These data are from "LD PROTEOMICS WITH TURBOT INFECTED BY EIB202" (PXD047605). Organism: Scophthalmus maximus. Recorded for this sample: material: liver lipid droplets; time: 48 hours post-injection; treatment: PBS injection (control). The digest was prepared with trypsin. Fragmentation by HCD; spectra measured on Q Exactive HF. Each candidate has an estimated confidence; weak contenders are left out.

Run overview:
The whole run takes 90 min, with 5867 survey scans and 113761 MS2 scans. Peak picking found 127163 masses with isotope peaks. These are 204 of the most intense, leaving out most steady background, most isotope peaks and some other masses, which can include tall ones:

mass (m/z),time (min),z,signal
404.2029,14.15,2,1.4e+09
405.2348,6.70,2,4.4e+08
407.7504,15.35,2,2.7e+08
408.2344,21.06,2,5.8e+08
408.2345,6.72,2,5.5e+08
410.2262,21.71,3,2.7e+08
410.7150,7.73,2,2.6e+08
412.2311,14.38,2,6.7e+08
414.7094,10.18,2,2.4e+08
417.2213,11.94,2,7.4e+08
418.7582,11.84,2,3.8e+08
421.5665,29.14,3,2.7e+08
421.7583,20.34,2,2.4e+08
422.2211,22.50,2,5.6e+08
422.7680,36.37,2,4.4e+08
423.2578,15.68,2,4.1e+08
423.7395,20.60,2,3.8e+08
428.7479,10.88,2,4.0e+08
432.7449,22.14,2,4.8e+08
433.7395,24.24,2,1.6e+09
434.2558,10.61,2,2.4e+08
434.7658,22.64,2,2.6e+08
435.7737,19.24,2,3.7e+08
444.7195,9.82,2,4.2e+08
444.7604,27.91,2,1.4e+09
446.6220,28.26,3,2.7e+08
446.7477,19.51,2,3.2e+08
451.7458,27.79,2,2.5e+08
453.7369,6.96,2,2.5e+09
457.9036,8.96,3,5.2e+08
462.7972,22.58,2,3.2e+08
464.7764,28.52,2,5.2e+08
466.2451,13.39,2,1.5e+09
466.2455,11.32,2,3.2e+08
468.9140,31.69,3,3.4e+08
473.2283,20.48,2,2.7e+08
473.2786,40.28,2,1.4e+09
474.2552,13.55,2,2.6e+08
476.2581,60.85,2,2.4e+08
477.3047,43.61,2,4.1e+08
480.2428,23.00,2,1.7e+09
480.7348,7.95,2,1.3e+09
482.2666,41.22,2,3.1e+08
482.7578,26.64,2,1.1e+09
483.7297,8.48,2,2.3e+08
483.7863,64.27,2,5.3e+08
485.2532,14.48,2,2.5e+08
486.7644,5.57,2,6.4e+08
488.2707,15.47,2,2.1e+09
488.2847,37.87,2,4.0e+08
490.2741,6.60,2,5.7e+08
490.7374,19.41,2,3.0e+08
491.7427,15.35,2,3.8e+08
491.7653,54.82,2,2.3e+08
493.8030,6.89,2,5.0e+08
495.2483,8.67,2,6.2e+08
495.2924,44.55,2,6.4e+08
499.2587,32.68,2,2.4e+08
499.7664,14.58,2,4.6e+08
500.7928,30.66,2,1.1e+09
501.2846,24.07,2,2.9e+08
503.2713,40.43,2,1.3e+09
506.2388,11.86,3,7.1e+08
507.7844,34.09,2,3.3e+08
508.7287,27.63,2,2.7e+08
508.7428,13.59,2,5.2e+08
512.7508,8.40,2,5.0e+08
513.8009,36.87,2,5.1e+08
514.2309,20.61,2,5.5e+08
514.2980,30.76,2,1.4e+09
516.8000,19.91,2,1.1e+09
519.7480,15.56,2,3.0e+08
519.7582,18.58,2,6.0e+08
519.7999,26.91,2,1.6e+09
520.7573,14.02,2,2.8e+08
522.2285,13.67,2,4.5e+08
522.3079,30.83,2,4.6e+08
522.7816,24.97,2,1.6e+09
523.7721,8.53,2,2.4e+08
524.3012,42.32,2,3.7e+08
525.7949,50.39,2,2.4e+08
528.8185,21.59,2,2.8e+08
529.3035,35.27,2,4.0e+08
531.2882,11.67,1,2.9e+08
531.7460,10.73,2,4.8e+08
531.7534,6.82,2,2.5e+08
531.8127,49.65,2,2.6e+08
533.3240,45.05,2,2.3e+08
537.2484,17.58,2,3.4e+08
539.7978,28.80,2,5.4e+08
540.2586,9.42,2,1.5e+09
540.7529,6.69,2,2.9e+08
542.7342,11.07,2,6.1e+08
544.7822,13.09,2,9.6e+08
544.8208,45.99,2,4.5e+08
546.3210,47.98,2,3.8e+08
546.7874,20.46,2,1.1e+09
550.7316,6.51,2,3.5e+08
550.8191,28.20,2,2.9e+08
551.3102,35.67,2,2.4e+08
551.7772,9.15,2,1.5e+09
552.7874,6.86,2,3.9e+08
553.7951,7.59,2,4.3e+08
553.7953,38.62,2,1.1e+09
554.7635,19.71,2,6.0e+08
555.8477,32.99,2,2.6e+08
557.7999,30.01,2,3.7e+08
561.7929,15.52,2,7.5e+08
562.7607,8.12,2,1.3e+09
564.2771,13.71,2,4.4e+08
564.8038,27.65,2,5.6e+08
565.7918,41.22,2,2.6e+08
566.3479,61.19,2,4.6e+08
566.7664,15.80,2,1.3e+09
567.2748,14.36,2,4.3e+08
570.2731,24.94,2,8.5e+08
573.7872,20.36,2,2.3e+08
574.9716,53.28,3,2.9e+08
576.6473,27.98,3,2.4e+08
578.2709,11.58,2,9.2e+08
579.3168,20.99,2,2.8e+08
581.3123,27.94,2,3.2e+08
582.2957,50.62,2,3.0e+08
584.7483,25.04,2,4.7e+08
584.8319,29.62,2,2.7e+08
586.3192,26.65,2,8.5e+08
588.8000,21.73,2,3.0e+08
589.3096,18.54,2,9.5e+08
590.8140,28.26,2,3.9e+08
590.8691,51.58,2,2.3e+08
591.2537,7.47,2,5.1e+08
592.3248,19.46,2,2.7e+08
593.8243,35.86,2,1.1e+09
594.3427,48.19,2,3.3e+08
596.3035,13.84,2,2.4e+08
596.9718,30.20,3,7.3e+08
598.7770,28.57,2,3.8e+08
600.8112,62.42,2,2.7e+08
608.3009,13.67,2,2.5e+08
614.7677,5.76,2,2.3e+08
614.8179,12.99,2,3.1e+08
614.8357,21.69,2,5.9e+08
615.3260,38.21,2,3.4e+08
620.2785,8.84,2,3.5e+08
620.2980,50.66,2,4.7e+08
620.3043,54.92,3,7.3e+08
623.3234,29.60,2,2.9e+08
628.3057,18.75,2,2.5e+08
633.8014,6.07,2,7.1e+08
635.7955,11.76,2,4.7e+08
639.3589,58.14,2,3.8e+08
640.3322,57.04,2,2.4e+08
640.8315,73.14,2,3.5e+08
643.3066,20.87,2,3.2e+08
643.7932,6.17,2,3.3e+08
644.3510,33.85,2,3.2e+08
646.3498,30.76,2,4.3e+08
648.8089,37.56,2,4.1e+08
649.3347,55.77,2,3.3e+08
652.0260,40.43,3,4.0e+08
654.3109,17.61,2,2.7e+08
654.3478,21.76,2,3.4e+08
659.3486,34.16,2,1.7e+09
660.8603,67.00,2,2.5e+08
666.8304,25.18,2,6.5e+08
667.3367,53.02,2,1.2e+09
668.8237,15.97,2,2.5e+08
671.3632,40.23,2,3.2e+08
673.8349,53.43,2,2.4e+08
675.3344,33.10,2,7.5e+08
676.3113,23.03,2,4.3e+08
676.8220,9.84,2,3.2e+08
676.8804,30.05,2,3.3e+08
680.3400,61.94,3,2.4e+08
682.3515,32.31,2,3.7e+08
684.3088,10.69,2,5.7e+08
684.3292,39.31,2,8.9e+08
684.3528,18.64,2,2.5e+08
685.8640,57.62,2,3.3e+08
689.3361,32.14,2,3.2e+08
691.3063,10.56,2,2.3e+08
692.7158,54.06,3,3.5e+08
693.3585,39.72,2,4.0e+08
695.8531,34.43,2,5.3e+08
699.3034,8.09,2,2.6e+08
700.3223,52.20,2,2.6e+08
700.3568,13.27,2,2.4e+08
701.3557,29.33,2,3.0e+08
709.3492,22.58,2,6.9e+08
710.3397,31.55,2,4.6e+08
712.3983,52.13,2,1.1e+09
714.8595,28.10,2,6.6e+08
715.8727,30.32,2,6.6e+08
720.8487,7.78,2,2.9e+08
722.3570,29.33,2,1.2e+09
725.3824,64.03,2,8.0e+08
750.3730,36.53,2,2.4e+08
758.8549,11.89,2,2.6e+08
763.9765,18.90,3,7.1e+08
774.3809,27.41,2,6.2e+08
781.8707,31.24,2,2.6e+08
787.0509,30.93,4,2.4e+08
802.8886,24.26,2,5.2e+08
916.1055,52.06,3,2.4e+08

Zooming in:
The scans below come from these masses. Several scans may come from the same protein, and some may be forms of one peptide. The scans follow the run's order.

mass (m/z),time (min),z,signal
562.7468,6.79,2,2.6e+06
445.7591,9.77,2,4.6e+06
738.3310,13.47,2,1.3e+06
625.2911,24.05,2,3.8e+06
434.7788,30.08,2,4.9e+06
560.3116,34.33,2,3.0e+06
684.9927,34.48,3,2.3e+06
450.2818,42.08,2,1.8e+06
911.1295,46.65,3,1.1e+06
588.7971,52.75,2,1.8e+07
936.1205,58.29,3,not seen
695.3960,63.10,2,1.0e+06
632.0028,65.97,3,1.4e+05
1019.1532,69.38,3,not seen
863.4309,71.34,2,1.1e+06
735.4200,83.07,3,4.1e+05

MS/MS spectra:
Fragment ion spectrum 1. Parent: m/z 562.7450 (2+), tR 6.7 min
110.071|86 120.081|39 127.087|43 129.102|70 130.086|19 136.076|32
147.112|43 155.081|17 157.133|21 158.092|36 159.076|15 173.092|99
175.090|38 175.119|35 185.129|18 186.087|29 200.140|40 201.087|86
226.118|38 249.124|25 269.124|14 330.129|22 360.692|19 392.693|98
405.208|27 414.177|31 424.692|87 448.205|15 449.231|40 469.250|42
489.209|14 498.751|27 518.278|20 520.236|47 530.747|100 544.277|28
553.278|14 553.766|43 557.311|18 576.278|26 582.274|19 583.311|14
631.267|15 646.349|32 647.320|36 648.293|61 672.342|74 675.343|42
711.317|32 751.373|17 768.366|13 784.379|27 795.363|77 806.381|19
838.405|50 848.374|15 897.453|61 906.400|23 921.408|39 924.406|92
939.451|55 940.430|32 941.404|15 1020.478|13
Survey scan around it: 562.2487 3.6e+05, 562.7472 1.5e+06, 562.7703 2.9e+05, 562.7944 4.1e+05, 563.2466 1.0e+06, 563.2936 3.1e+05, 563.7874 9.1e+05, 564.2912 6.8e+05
ID: AEEFQDTER, 99%
Fragment matches: 173.09 a(2) | 924.41 y(7) | 201.09 b(2) | 795.36 y(6) | 648.29 y(5) | 520.24 y(4) | 120.08 immonium F | 158.09 y(1)-NH3 | 175.12 y(1) | 405.21 y(3) | 906.40 y(7)-H2O | 330.13 b(3) | 631.27 y(5)-NH3
Probable co-eluting peptide: NATYVNTEGR [z=2] - 186.09 b(2) | 576.28 y(5) | 675.34 y(6) | 838.41 y(7) | 939.45 y(8)

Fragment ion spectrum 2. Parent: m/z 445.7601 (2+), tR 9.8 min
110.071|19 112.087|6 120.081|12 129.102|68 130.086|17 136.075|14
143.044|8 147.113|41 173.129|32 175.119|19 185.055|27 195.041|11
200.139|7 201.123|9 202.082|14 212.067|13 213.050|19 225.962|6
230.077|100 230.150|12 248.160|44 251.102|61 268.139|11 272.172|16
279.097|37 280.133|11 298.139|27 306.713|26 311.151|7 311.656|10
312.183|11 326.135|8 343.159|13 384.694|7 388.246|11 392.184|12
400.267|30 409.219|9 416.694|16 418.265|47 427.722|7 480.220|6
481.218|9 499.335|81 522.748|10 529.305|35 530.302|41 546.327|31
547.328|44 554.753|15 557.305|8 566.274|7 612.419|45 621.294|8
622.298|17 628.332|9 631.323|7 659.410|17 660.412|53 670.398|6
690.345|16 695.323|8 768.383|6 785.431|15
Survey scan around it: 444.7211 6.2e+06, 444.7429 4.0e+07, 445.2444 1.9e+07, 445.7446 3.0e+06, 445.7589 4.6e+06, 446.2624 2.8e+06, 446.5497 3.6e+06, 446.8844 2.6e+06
ID: DYIVKPR, 99%
Fragment matches: 499.34 y(4) | 251.10 a(2) | 612.42 y(5) | 279.10 b(2) | 400.27 y(3) | 306.71 y(5)++ | 175.12 y(1) | 272.17 y(2) | 136.08 immonium Y | 392.18 b(3) | 388.25 y(6)++ | 112.09 immonium R-NH3

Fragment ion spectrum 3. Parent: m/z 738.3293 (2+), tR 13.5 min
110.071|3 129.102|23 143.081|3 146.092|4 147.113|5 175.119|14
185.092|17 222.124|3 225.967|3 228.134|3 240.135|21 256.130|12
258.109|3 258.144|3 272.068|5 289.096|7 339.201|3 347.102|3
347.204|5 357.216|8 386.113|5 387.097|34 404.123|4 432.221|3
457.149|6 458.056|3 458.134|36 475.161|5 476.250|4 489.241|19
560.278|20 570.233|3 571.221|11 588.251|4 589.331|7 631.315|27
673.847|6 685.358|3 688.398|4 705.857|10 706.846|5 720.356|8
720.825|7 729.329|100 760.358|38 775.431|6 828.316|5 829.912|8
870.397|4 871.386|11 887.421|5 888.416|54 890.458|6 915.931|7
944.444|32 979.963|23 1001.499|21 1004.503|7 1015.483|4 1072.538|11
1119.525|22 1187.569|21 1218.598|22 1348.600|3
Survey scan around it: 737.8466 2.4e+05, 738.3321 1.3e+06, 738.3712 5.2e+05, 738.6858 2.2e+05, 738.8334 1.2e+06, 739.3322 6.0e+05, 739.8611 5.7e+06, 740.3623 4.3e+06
ID: QC(+57.02)DALQEAAGGAER, 99%
Fragment matches: 729.33 precursor-H2O++ | 888.42 y(9) | 760.36 y(8) | 458.13 b(4)-NH3 | 387.10 b(3)-NH3 | 631.32 y(7) | 1187.57 y(12) | 1001.50 y(10) | 560.28 y(6) | 489.24 y(5) | 175.12 y(1) | 871.39 y(9)-NH3 | 1072.54 y(11) | 571.22 b(5)-NH3 | 289.10 b(2) | 457.15 b(4)-H2O | 828.32 b(7)-NH3 | 475.16 b(4) | 272.07 b(2)-NH3 | 386.11 b(3)-H2O | 404.12 b(3) | 143.08 int(AA) | 432.22 y(4) | 570.23 b(5)-H2O | 258.11 int(QE) | 347.10 int(C(+57.02)DA)
Probable co-eluting peptide: EKVDDNSVLEATR [z=2] - 258.14 b(2) | 347.20 y(3) | 589.33 y(5) | 688.40 y(6) | 775.43 y(7) | 1004.50 y(9) | 1119.53 y(10) | 1218.60 y(11)

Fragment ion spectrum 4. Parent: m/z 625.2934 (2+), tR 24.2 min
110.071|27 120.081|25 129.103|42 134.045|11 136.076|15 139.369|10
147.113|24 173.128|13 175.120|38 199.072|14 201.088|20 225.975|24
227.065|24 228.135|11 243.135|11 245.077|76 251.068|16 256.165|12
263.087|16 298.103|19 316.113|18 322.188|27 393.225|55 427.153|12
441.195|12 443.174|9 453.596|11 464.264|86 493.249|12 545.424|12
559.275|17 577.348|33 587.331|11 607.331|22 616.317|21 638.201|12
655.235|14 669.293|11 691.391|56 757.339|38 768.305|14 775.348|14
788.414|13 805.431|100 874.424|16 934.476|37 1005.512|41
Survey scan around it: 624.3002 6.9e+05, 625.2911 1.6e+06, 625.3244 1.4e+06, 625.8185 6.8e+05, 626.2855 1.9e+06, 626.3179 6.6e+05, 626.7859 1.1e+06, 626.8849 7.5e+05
ID: EDAENNLAAFR, 99%
Fragment matches: 805.43 y(7) | 464.26 y(4) | 245.08 b(2) | 691.39 y(6) | 393.23 y(3) | 1005.51 y(9) | 175.12 y(1) | 934.48 y(8) | 577.35 y(5) | 322.19 y(2) | 120.08 immonium F | 227.07 b(2)-H2O | 201.09 int(AE) | 298.10 b(3)-H2O | 316.11 b(3) | 655.24 b(6)-H2O | 788.41 y(7)-NH3 | 256.17 int(LAA) | 228.14 int(NL)

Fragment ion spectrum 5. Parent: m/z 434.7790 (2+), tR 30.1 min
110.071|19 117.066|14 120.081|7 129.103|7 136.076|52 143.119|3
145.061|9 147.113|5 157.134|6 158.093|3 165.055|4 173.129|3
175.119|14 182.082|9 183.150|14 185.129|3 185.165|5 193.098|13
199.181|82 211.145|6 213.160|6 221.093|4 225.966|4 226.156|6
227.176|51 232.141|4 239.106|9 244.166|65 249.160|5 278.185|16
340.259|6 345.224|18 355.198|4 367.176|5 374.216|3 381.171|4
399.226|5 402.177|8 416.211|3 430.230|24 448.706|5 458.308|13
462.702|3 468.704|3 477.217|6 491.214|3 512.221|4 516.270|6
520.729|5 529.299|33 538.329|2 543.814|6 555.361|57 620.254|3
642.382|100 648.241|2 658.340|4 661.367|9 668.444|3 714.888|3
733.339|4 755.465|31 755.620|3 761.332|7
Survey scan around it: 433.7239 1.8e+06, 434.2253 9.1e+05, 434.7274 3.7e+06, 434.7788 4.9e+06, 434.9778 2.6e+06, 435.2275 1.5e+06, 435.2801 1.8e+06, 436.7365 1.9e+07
ID: ILLVGEPK, 98%
Fragment matches: 642.38 y(6) | 199.18 a(2) | 244.17 y(2) | 227.18 b(2) | 529.30 y(5) | 755.47 y(7) | 430.23 y(4) | 129.10 y(1)-H2O | 213.16 int(LV) | 226.16 y(2)-H2O | 340.26 b(3) | 185.17 int(LV-CO) | 399.23 int(LVGE) | 147.11 y(1) | 355.20 y(3)-H2O
Probable co-eluting peptide: SGYLNDHGSHLPIIGR [z=4] - 145.06 b(2) | 175.12 y(1) | 232.14 y(2) | 345.22 y(3) | 458.31 y(4) | 555.36 y(5) | 668.44 y(6)

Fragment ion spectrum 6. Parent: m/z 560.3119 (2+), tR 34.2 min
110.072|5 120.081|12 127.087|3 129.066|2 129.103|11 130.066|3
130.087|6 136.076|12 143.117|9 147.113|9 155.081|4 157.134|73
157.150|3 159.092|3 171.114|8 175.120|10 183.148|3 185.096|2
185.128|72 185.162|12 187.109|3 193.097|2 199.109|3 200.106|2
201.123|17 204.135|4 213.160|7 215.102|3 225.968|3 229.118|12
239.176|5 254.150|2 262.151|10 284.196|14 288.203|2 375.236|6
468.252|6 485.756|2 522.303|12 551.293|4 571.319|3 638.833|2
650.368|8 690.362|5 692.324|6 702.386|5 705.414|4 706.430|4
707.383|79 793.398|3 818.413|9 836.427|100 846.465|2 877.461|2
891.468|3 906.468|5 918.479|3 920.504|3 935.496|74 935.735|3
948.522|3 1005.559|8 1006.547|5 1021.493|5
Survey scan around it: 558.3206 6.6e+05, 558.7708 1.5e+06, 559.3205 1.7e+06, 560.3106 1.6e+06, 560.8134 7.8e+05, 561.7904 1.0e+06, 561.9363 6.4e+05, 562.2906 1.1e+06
ID: ALVEGQFLSR, 99%
Fragment matches: 836.43 y(7) | 707.38 y(6) | 935.50 y(8) | 157.13 a(2) | 185.13 b(2) | 201.12 int(LS) | 284.20 b(3) | 522.30 y(4) | 120.08 immonium F | 229.12 int(VE) | 175.12 y(1) | 262.15 y(2) | 818.41 y(7)-H2O | 650.37 y(5) | 213.16 int(LV) | 375.24 y(3) | 468.25 y(8)++ | 690.36 y(6)-NH3 | 918.48 y(8)-NH3

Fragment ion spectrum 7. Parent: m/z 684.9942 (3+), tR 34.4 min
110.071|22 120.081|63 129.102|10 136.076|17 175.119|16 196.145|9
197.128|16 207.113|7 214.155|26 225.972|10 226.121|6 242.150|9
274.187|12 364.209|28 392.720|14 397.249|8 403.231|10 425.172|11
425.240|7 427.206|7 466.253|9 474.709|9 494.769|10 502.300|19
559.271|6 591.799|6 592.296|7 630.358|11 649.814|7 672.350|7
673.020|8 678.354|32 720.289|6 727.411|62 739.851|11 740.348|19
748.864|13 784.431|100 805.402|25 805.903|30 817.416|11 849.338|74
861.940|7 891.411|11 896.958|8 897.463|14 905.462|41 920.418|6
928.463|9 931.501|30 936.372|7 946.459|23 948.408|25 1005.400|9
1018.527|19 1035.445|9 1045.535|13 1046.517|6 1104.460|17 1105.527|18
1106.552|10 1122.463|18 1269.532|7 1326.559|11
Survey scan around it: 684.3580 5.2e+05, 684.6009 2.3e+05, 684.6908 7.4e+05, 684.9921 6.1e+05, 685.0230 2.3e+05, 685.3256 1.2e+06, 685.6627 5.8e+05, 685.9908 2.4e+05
ID: FDRDDAEVSSFGPQVEVR, 99%
Fragment matches: 784.43 y(7) | 849.34 b(7) | 120.08 immonium F | 727.41 y(6) | 931.50 y(8) | 364.21 y(6)++ | 948.41 b(8) | 1018.53 y(9) | 502.30 y(4) | 1122.46 b(10) | 1104.46 b(10)-H2O | 175.12 y(1) | 392.72 y(7)++ | 274.19 y(2) | 1326.56 b(12) | 425.17 b(7)++ | 630.36 y(5) | 403.23 y(3) | 1035.45 b(9) | 466.25 y(8)++ | 474.71 b(8)++ | 1269.53 b(11) | 720.29 b(6) | 226.12 int(PQ)

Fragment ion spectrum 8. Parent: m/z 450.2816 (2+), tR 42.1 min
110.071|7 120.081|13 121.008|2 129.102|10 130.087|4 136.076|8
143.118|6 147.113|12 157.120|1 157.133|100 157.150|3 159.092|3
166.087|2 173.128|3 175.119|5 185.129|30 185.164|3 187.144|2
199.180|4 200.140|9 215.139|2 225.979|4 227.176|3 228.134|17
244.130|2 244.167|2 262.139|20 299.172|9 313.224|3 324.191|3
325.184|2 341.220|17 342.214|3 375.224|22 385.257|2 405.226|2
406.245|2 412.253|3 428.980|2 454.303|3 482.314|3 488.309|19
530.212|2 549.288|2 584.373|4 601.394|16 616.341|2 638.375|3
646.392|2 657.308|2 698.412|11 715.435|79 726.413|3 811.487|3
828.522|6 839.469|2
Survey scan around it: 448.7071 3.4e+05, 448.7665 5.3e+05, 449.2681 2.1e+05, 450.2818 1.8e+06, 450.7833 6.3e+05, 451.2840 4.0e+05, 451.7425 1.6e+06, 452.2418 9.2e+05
ID: ALNLLLDK, 99%
Fragment matches: 157.13 a(2) | 715.44 y(6) | 185.13 b(2) | 375.22 y(3) | 262.14 y(2) | 488.31 y(4) | 341.22 int(LNL) | 228.13 int(LN) | 601.39 y(5) | 147.11 y(1) | 698.41 y(6)-NH3 | 129.10 y(1)-H2O | 299.17 b(3) | 200.14 int(LN-CO) | 828.52 y(7) | 130.09 y(1)-NH3 | 199.18 int(LL-CO) | 227.18 int(LL) | 454.30 int(LNLL) | 811.49 y(7)-NH3 | 412.25 b(4) | 244.13 y(2)-H2O | 406.25 y(7)-NH3++

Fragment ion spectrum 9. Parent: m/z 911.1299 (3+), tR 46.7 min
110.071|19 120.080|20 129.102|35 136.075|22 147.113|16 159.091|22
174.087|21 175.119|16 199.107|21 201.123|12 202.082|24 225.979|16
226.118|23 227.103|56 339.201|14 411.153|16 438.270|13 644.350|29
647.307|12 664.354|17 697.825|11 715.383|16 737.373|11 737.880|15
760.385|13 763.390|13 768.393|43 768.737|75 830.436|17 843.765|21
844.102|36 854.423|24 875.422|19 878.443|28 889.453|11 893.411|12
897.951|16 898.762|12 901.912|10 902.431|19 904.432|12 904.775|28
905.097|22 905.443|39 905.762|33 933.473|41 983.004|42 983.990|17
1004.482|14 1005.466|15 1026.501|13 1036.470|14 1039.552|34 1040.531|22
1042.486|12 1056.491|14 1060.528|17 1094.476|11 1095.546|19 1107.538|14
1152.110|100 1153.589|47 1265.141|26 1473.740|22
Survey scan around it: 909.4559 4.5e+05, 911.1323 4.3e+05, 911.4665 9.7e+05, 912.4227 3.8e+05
ID: NSPEPQLVASPHPAAQEVYAPMLQR isolated at M+1, 99%
Fragment matches: 1152.11 y(21)++ | 983.00 y(18)++ | 933.47 y(17)++ | 844.10 y(23)+++ M+1 | 1039.55 y(19)++ | 644.35 y(5) | 904.78 precursor-H2O+++ | 878.44 y(7) | 1265.14 y(23)++ | 854.42 y(15)++ | 202.08 b(2) | 136.08 immonium Y | 1473.74 y(13) | 174.09 a(2) | 843.77 y(23)+++ | 110.07 immonium H | 175.12 y(1) | 411.15 b(4)-NH3 | 715.38 y(6) | 897.95 y(16)++ | 737.88 y(13)++ M+1 | 339.20 int(PQL) | 438.27 int(PQLV) | 889.45 y(16)-NH3++ | 737.37 y(13)++

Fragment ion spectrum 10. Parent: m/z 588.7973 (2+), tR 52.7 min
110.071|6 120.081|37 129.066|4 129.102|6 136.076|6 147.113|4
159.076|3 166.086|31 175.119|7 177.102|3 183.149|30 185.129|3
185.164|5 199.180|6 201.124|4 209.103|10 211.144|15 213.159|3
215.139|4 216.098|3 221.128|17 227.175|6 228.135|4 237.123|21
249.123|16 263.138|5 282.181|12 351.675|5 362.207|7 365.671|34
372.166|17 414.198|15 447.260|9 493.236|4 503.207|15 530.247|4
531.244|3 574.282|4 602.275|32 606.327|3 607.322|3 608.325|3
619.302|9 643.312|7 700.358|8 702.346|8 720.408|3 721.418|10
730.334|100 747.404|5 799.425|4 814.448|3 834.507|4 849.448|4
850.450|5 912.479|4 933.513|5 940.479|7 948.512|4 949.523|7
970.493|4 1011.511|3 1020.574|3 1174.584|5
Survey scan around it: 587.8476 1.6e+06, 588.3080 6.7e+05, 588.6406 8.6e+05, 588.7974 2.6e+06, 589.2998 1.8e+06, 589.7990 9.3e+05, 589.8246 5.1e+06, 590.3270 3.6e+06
ID: unknown

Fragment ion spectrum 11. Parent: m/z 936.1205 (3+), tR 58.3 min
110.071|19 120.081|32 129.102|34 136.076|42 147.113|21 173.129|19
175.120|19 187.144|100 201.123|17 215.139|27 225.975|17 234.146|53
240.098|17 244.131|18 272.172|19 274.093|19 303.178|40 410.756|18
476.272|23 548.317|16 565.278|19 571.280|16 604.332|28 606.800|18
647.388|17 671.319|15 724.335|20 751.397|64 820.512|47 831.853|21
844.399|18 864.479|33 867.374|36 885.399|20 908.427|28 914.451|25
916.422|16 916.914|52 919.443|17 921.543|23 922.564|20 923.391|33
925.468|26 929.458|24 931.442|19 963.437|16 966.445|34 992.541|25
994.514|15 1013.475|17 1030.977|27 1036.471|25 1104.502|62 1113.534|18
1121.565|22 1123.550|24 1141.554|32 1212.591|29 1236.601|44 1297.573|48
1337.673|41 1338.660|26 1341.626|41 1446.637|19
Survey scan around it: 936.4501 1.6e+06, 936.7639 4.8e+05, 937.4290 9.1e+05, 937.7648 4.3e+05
ID: VPTHIVDYSEAEQTDEQLFQEISK, 99%
Fragment matches: 751.40 y(6) | 234.15 y(2) | 1236.60 y(10) | 136.08 immonium Y | 1341.63 b(12) | 1337.67 y(11) | 129.10 y(1)-H2O | 864.48 y(7) | 1141.55 b(10) | 120.08 immonium F | 1212.59 b(11) | 604.33 y(5) | 925.47 b(8) | 992.54 y(8) | 1123.55 b(10)-H2O | 476.27 y(4) | 147.11 y(1) | 110.07 immonium H | 606.80 b(11)++ | 647.39 b(6) | 571.28 b(10)++ | 963.44 b(17)-NH3++ | 548.32 b(5) | 994.51 b(9)-H2O | 671.32 b(12)++

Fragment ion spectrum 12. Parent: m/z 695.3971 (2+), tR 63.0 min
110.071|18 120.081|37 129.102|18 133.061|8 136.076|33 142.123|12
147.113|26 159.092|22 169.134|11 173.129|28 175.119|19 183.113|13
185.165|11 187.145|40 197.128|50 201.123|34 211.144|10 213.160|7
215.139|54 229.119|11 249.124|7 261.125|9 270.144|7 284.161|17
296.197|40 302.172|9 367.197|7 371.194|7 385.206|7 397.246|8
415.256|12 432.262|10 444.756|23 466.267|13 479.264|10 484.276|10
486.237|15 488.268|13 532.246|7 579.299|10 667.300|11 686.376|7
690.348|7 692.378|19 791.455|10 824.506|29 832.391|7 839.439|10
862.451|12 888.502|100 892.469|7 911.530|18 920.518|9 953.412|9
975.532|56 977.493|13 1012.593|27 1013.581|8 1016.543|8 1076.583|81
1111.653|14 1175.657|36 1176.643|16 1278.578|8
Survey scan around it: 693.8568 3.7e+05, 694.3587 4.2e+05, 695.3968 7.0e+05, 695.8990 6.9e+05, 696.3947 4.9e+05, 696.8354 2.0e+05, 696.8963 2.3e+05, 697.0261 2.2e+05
ID: LTVTSPVLM(+15.99)WVK, 99%
Fragment matches: 888.50 y(7) | 1076.58 y(9) | 975.53 y(8) | 215.14 b(2) | 197.13 b(2)-H2O | 296.20 b(3)-H2O | 187.15 a(2) | 1175.66 y(10) | 201.12 int(TV) | 824.51 y(7)-CH4SO | 173.13 int(TV-CO) | 147.11 y(1) | 444.76 y(7)++ | 159.09 immonium W | 692.38 y(5) | 129.10 y(1)-H2O | 284.16 int(SPV) | 1111.65 y(10)-CH4SO | 488.27 y(8)++ | 183.11 int(TV-H2O) | 415.26 b(4) | 185.17 int(VL-CO) | 791.46 y(6) | 484.28 b(5)-H2O | 479.26 y(8)-H2O++ | 579.30 y(4) | 432.26 y(3) | 261.13 int(LM(+15.99)) | 302.17 int(TVT) | 397.25 b(4)-H2O | 213.16 int(VL) | 385.21 int(VTSP)

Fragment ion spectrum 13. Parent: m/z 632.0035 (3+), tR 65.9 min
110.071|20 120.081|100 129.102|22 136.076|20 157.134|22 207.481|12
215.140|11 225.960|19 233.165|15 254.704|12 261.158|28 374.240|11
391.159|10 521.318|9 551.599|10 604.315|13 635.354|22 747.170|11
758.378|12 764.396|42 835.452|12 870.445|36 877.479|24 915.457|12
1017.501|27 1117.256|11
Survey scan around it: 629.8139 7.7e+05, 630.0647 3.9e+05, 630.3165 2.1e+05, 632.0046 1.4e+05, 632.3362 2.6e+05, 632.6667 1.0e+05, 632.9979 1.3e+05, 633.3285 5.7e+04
ID: ALGQHSYLFLENFIGGK, 90%
Fragment matches: 120.08 immonium F | 764.40 y(7) | 870.45 b(8) | 261.16 y(3) | 1017.50 b(9) | 877.48 y(8) | 157.13 a(2) | 635.35 y(6) | 129.10 y(1)-H2O | 136.08 immonium Y | 110.07 immonium H | 374.24 y(4) | 391.16 int(ENF) | 521.32 y(5)

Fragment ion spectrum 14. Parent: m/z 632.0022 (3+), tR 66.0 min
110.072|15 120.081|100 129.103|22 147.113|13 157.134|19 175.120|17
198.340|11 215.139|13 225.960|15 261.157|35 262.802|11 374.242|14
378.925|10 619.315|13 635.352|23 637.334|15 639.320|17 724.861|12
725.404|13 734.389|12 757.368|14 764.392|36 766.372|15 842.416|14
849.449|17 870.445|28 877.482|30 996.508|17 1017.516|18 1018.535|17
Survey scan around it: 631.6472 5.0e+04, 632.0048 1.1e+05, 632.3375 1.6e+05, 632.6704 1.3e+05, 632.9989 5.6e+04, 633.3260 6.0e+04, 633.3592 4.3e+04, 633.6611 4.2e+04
Same precursor as scan 13 and at about the same time. Shared peaks include that scan's b(8), b(9), y(3), y(4), y(6), y(7) and y(8).
ID: ALGQHSYLFLENFIGGK, 99%
Fragment matches: 120.08 immonium F | 764.39 y(7) | 261.16 y(3) | 877.48 y(8) | 870.45 b(8) | 635.35 y(6) | 129.10 y(1)-H2O | 157.13 a(2) | 1017.52 b(9) | 110.07 immonium H | 374.24 y(4) | 757.37 b(7) | 147.11 y(1)

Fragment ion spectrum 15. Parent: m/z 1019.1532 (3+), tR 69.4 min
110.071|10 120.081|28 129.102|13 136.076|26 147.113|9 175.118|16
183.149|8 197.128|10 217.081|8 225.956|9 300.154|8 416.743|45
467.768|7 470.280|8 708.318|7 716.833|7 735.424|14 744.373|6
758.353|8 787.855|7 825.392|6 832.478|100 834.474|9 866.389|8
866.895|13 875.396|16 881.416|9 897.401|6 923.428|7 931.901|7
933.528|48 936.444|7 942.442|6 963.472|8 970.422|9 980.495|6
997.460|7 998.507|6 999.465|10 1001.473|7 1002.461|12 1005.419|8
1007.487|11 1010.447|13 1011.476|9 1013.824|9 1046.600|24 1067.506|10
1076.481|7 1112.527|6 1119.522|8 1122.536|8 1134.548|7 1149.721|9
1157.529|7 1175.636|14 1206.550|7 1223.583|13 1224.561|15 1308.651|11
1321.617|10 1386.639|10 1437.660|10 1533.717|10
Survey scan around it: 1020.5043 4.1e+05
ID: DTPLGNHGNIGFYFDTMEITPPAVGVHR, 90%
Fragment matches: 832.48 y(8) | 933.53 y(9) | 416.74 y(8)++ | 120.08 immonium F | 136.08 immonium Y | 1046.60 y(10) | 175.12 y(1) | 875.40 b(16)++ | 1175.64 y(11) | 735.42 y(7) | 1223.58 b(12) | 866.90 b(16)-NH3++ | 1002.46 b(10)-NH3 | 1386.64 b(13) | 110.07 immonium H | 1533.72 b(14) | 866.39 b(16)-H2O++ | 217.08 b(2) | 758.35 b(14)-H2O++ | 1005.42 b(18)++ | 931.90 b(17)-H2O++ | 1001.47 b(10)-H2O | 1206.55 b(12)-NH3

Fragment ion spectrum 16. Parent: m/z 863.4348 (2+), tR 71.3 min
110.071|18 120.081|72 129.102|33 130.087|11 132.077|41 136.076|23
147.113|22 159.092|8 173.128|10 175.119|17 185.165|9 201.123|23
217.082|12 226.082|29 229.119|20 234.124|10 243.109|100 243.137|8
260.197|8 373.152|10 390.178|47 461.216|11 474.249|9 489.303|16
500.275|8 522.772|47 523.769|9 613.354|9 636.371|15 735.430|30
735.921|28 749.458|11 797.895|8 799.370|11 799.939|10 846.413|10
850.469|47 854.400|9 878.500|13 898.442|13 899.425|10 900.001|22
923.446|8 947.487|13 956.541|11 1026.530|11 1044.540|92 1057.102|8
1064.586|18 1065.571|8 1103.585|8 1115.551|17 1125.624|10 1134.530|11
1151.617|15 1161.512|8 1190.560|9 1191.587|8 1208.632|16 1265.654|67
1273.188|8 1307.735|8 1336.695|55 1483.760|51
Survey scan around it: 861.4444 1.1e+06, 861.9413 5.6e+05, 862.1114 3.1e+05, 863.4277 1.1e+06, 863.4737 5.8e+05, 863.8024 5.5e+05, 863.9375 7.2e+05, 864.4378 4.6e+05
ID: NQFAGGSWELFSAALK, 99%
Fragment matches: 243.11 b(2) | 120.08 immonium F | 1265.65 y(12) | 1336.70 y(13) | 1483.76 y(14) | 390.18 b(3) | 129.10 y(1)-H2O | 226.08 b(2)-NH3 | 147.11 y(1) | 1064.59 y(9) | 489.30 y(5) | 1208.63 y(11) | 1151.62 y(10) | 636.37 y(6) | 878.50 y(8) | 130.09 y(1)-NH3 | 461.22 b(4) | 749.46 y(7) | 373.15 b(3)-NH3 | 797.90 y(15)-NH3++ | 260.20 y(2) | 159.09 immonium W

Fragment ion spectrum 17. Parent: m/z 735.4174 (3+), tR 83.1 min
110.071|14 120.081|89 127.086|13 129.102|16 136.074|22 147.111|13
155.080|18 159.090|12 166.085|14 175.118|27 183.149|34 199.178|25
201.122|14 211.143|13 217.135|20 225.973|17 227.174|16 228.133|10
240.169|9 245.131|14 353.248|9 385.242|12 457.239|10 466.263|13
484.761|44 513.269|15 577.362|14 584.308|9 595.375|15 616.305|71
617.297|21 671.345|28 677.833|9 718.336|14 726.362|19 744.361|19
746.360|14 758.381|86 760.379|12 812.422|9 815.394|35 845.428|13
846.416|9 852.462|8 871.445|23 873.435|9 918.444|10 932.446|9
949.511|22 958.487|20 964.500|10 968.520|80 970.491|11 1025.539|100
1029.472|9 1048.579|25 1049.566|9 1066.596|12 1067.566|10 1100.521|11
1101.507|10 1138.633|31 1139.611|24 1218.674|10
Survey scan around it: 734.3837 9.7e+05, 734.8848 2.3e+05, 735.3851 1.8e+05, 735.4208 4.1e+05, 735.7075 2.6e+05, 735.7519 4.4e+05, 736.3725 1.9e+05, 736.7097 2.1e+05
ID: LLGTPLPSTSVLGPISSYFVR, 99%
Fragment matches: 1025.54 y(9) | 120.08 immonium F | 758.38 y(6) | 968.52 y(8) | 484.76 y(8)++ | 183.15 int(PL-CO) | 1138.63 y(10) | 671.35 y(5) | 175.12 y(1) | 1048.58 b(11)-H2O | 199.18 a(2) | 871.45 y(7) | 949.51 b(10)-H2O | 136.07 immonium Y | 155.08 int(GP) | 227.17 b(2) | 513.27 y(9)++ | 595.38 b(6) | 201.12 int(IS) | 577.36 b(6)-H2O | 211.14 int(PL) | 127.09 int(GP-CO) | 1066.60 b(11) | 385.24 b(4) | 584.31 y(4)

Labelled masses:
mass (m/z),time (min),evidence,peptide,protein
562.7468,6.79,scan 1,AEEFQDTER,xylb
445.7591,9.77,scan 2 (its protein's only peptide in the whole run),DYIVKPR,higd1a (rests on one peptide)
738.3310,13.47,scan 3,QC(+57.02)DALQEAAGGAER,xylb
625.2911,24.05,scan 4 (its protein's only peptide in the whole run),EDAENNLAAFR,DES (rests on one peptide)
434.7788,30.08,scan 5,ILLVGEPK,RHOT1
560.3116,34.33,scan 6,ALVEGQFLSR,xylb
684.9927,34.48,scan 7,FDRDDAEVSSFGPQVEVR,xylb
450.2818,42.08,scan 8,ALNLLLDK,xylb
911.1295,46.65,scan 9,NSPEPQLVASPHPAAQEVYAPMLQR isolated at M+1,xylb
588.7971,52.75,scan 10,unassigned,-
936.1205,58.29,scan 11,VPTHIVDYSEAEQTDEQLFQEISK,RHOT1
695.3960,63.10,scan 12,LTVTSPVLM(+15.99)WVK,xylb
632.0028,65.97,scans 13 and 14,ALGQHSYLFLENFIGGK,ALDH8A1
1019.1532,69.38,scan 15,DTPLGNHGNIGFYFDTMEITPPAVGVHR,xylb
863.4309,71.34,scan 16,NQFAGGSWELFSAALK,xylb
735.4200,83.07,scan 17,LLGTPLPSTSVLGPISSYFVR,xylb

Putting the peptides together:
- Scans 1, 3, 6, 7, 8, 9, 12, 15, 16 and 17: 10 peptides of Xylulose kinase (xylb, A0A8D3AGQ7). These scans cover residues 59-78, 149-162, 188-196, 248-268, 352-423 and 499-523 of its 537 residues.
- Scans 5 and 11: 2 peptides of Mitochondrial Rho GTPase (RHOT1, A0A8D3EEN4). These scans cover residues 7-14 and 51-74 of its 698 residues.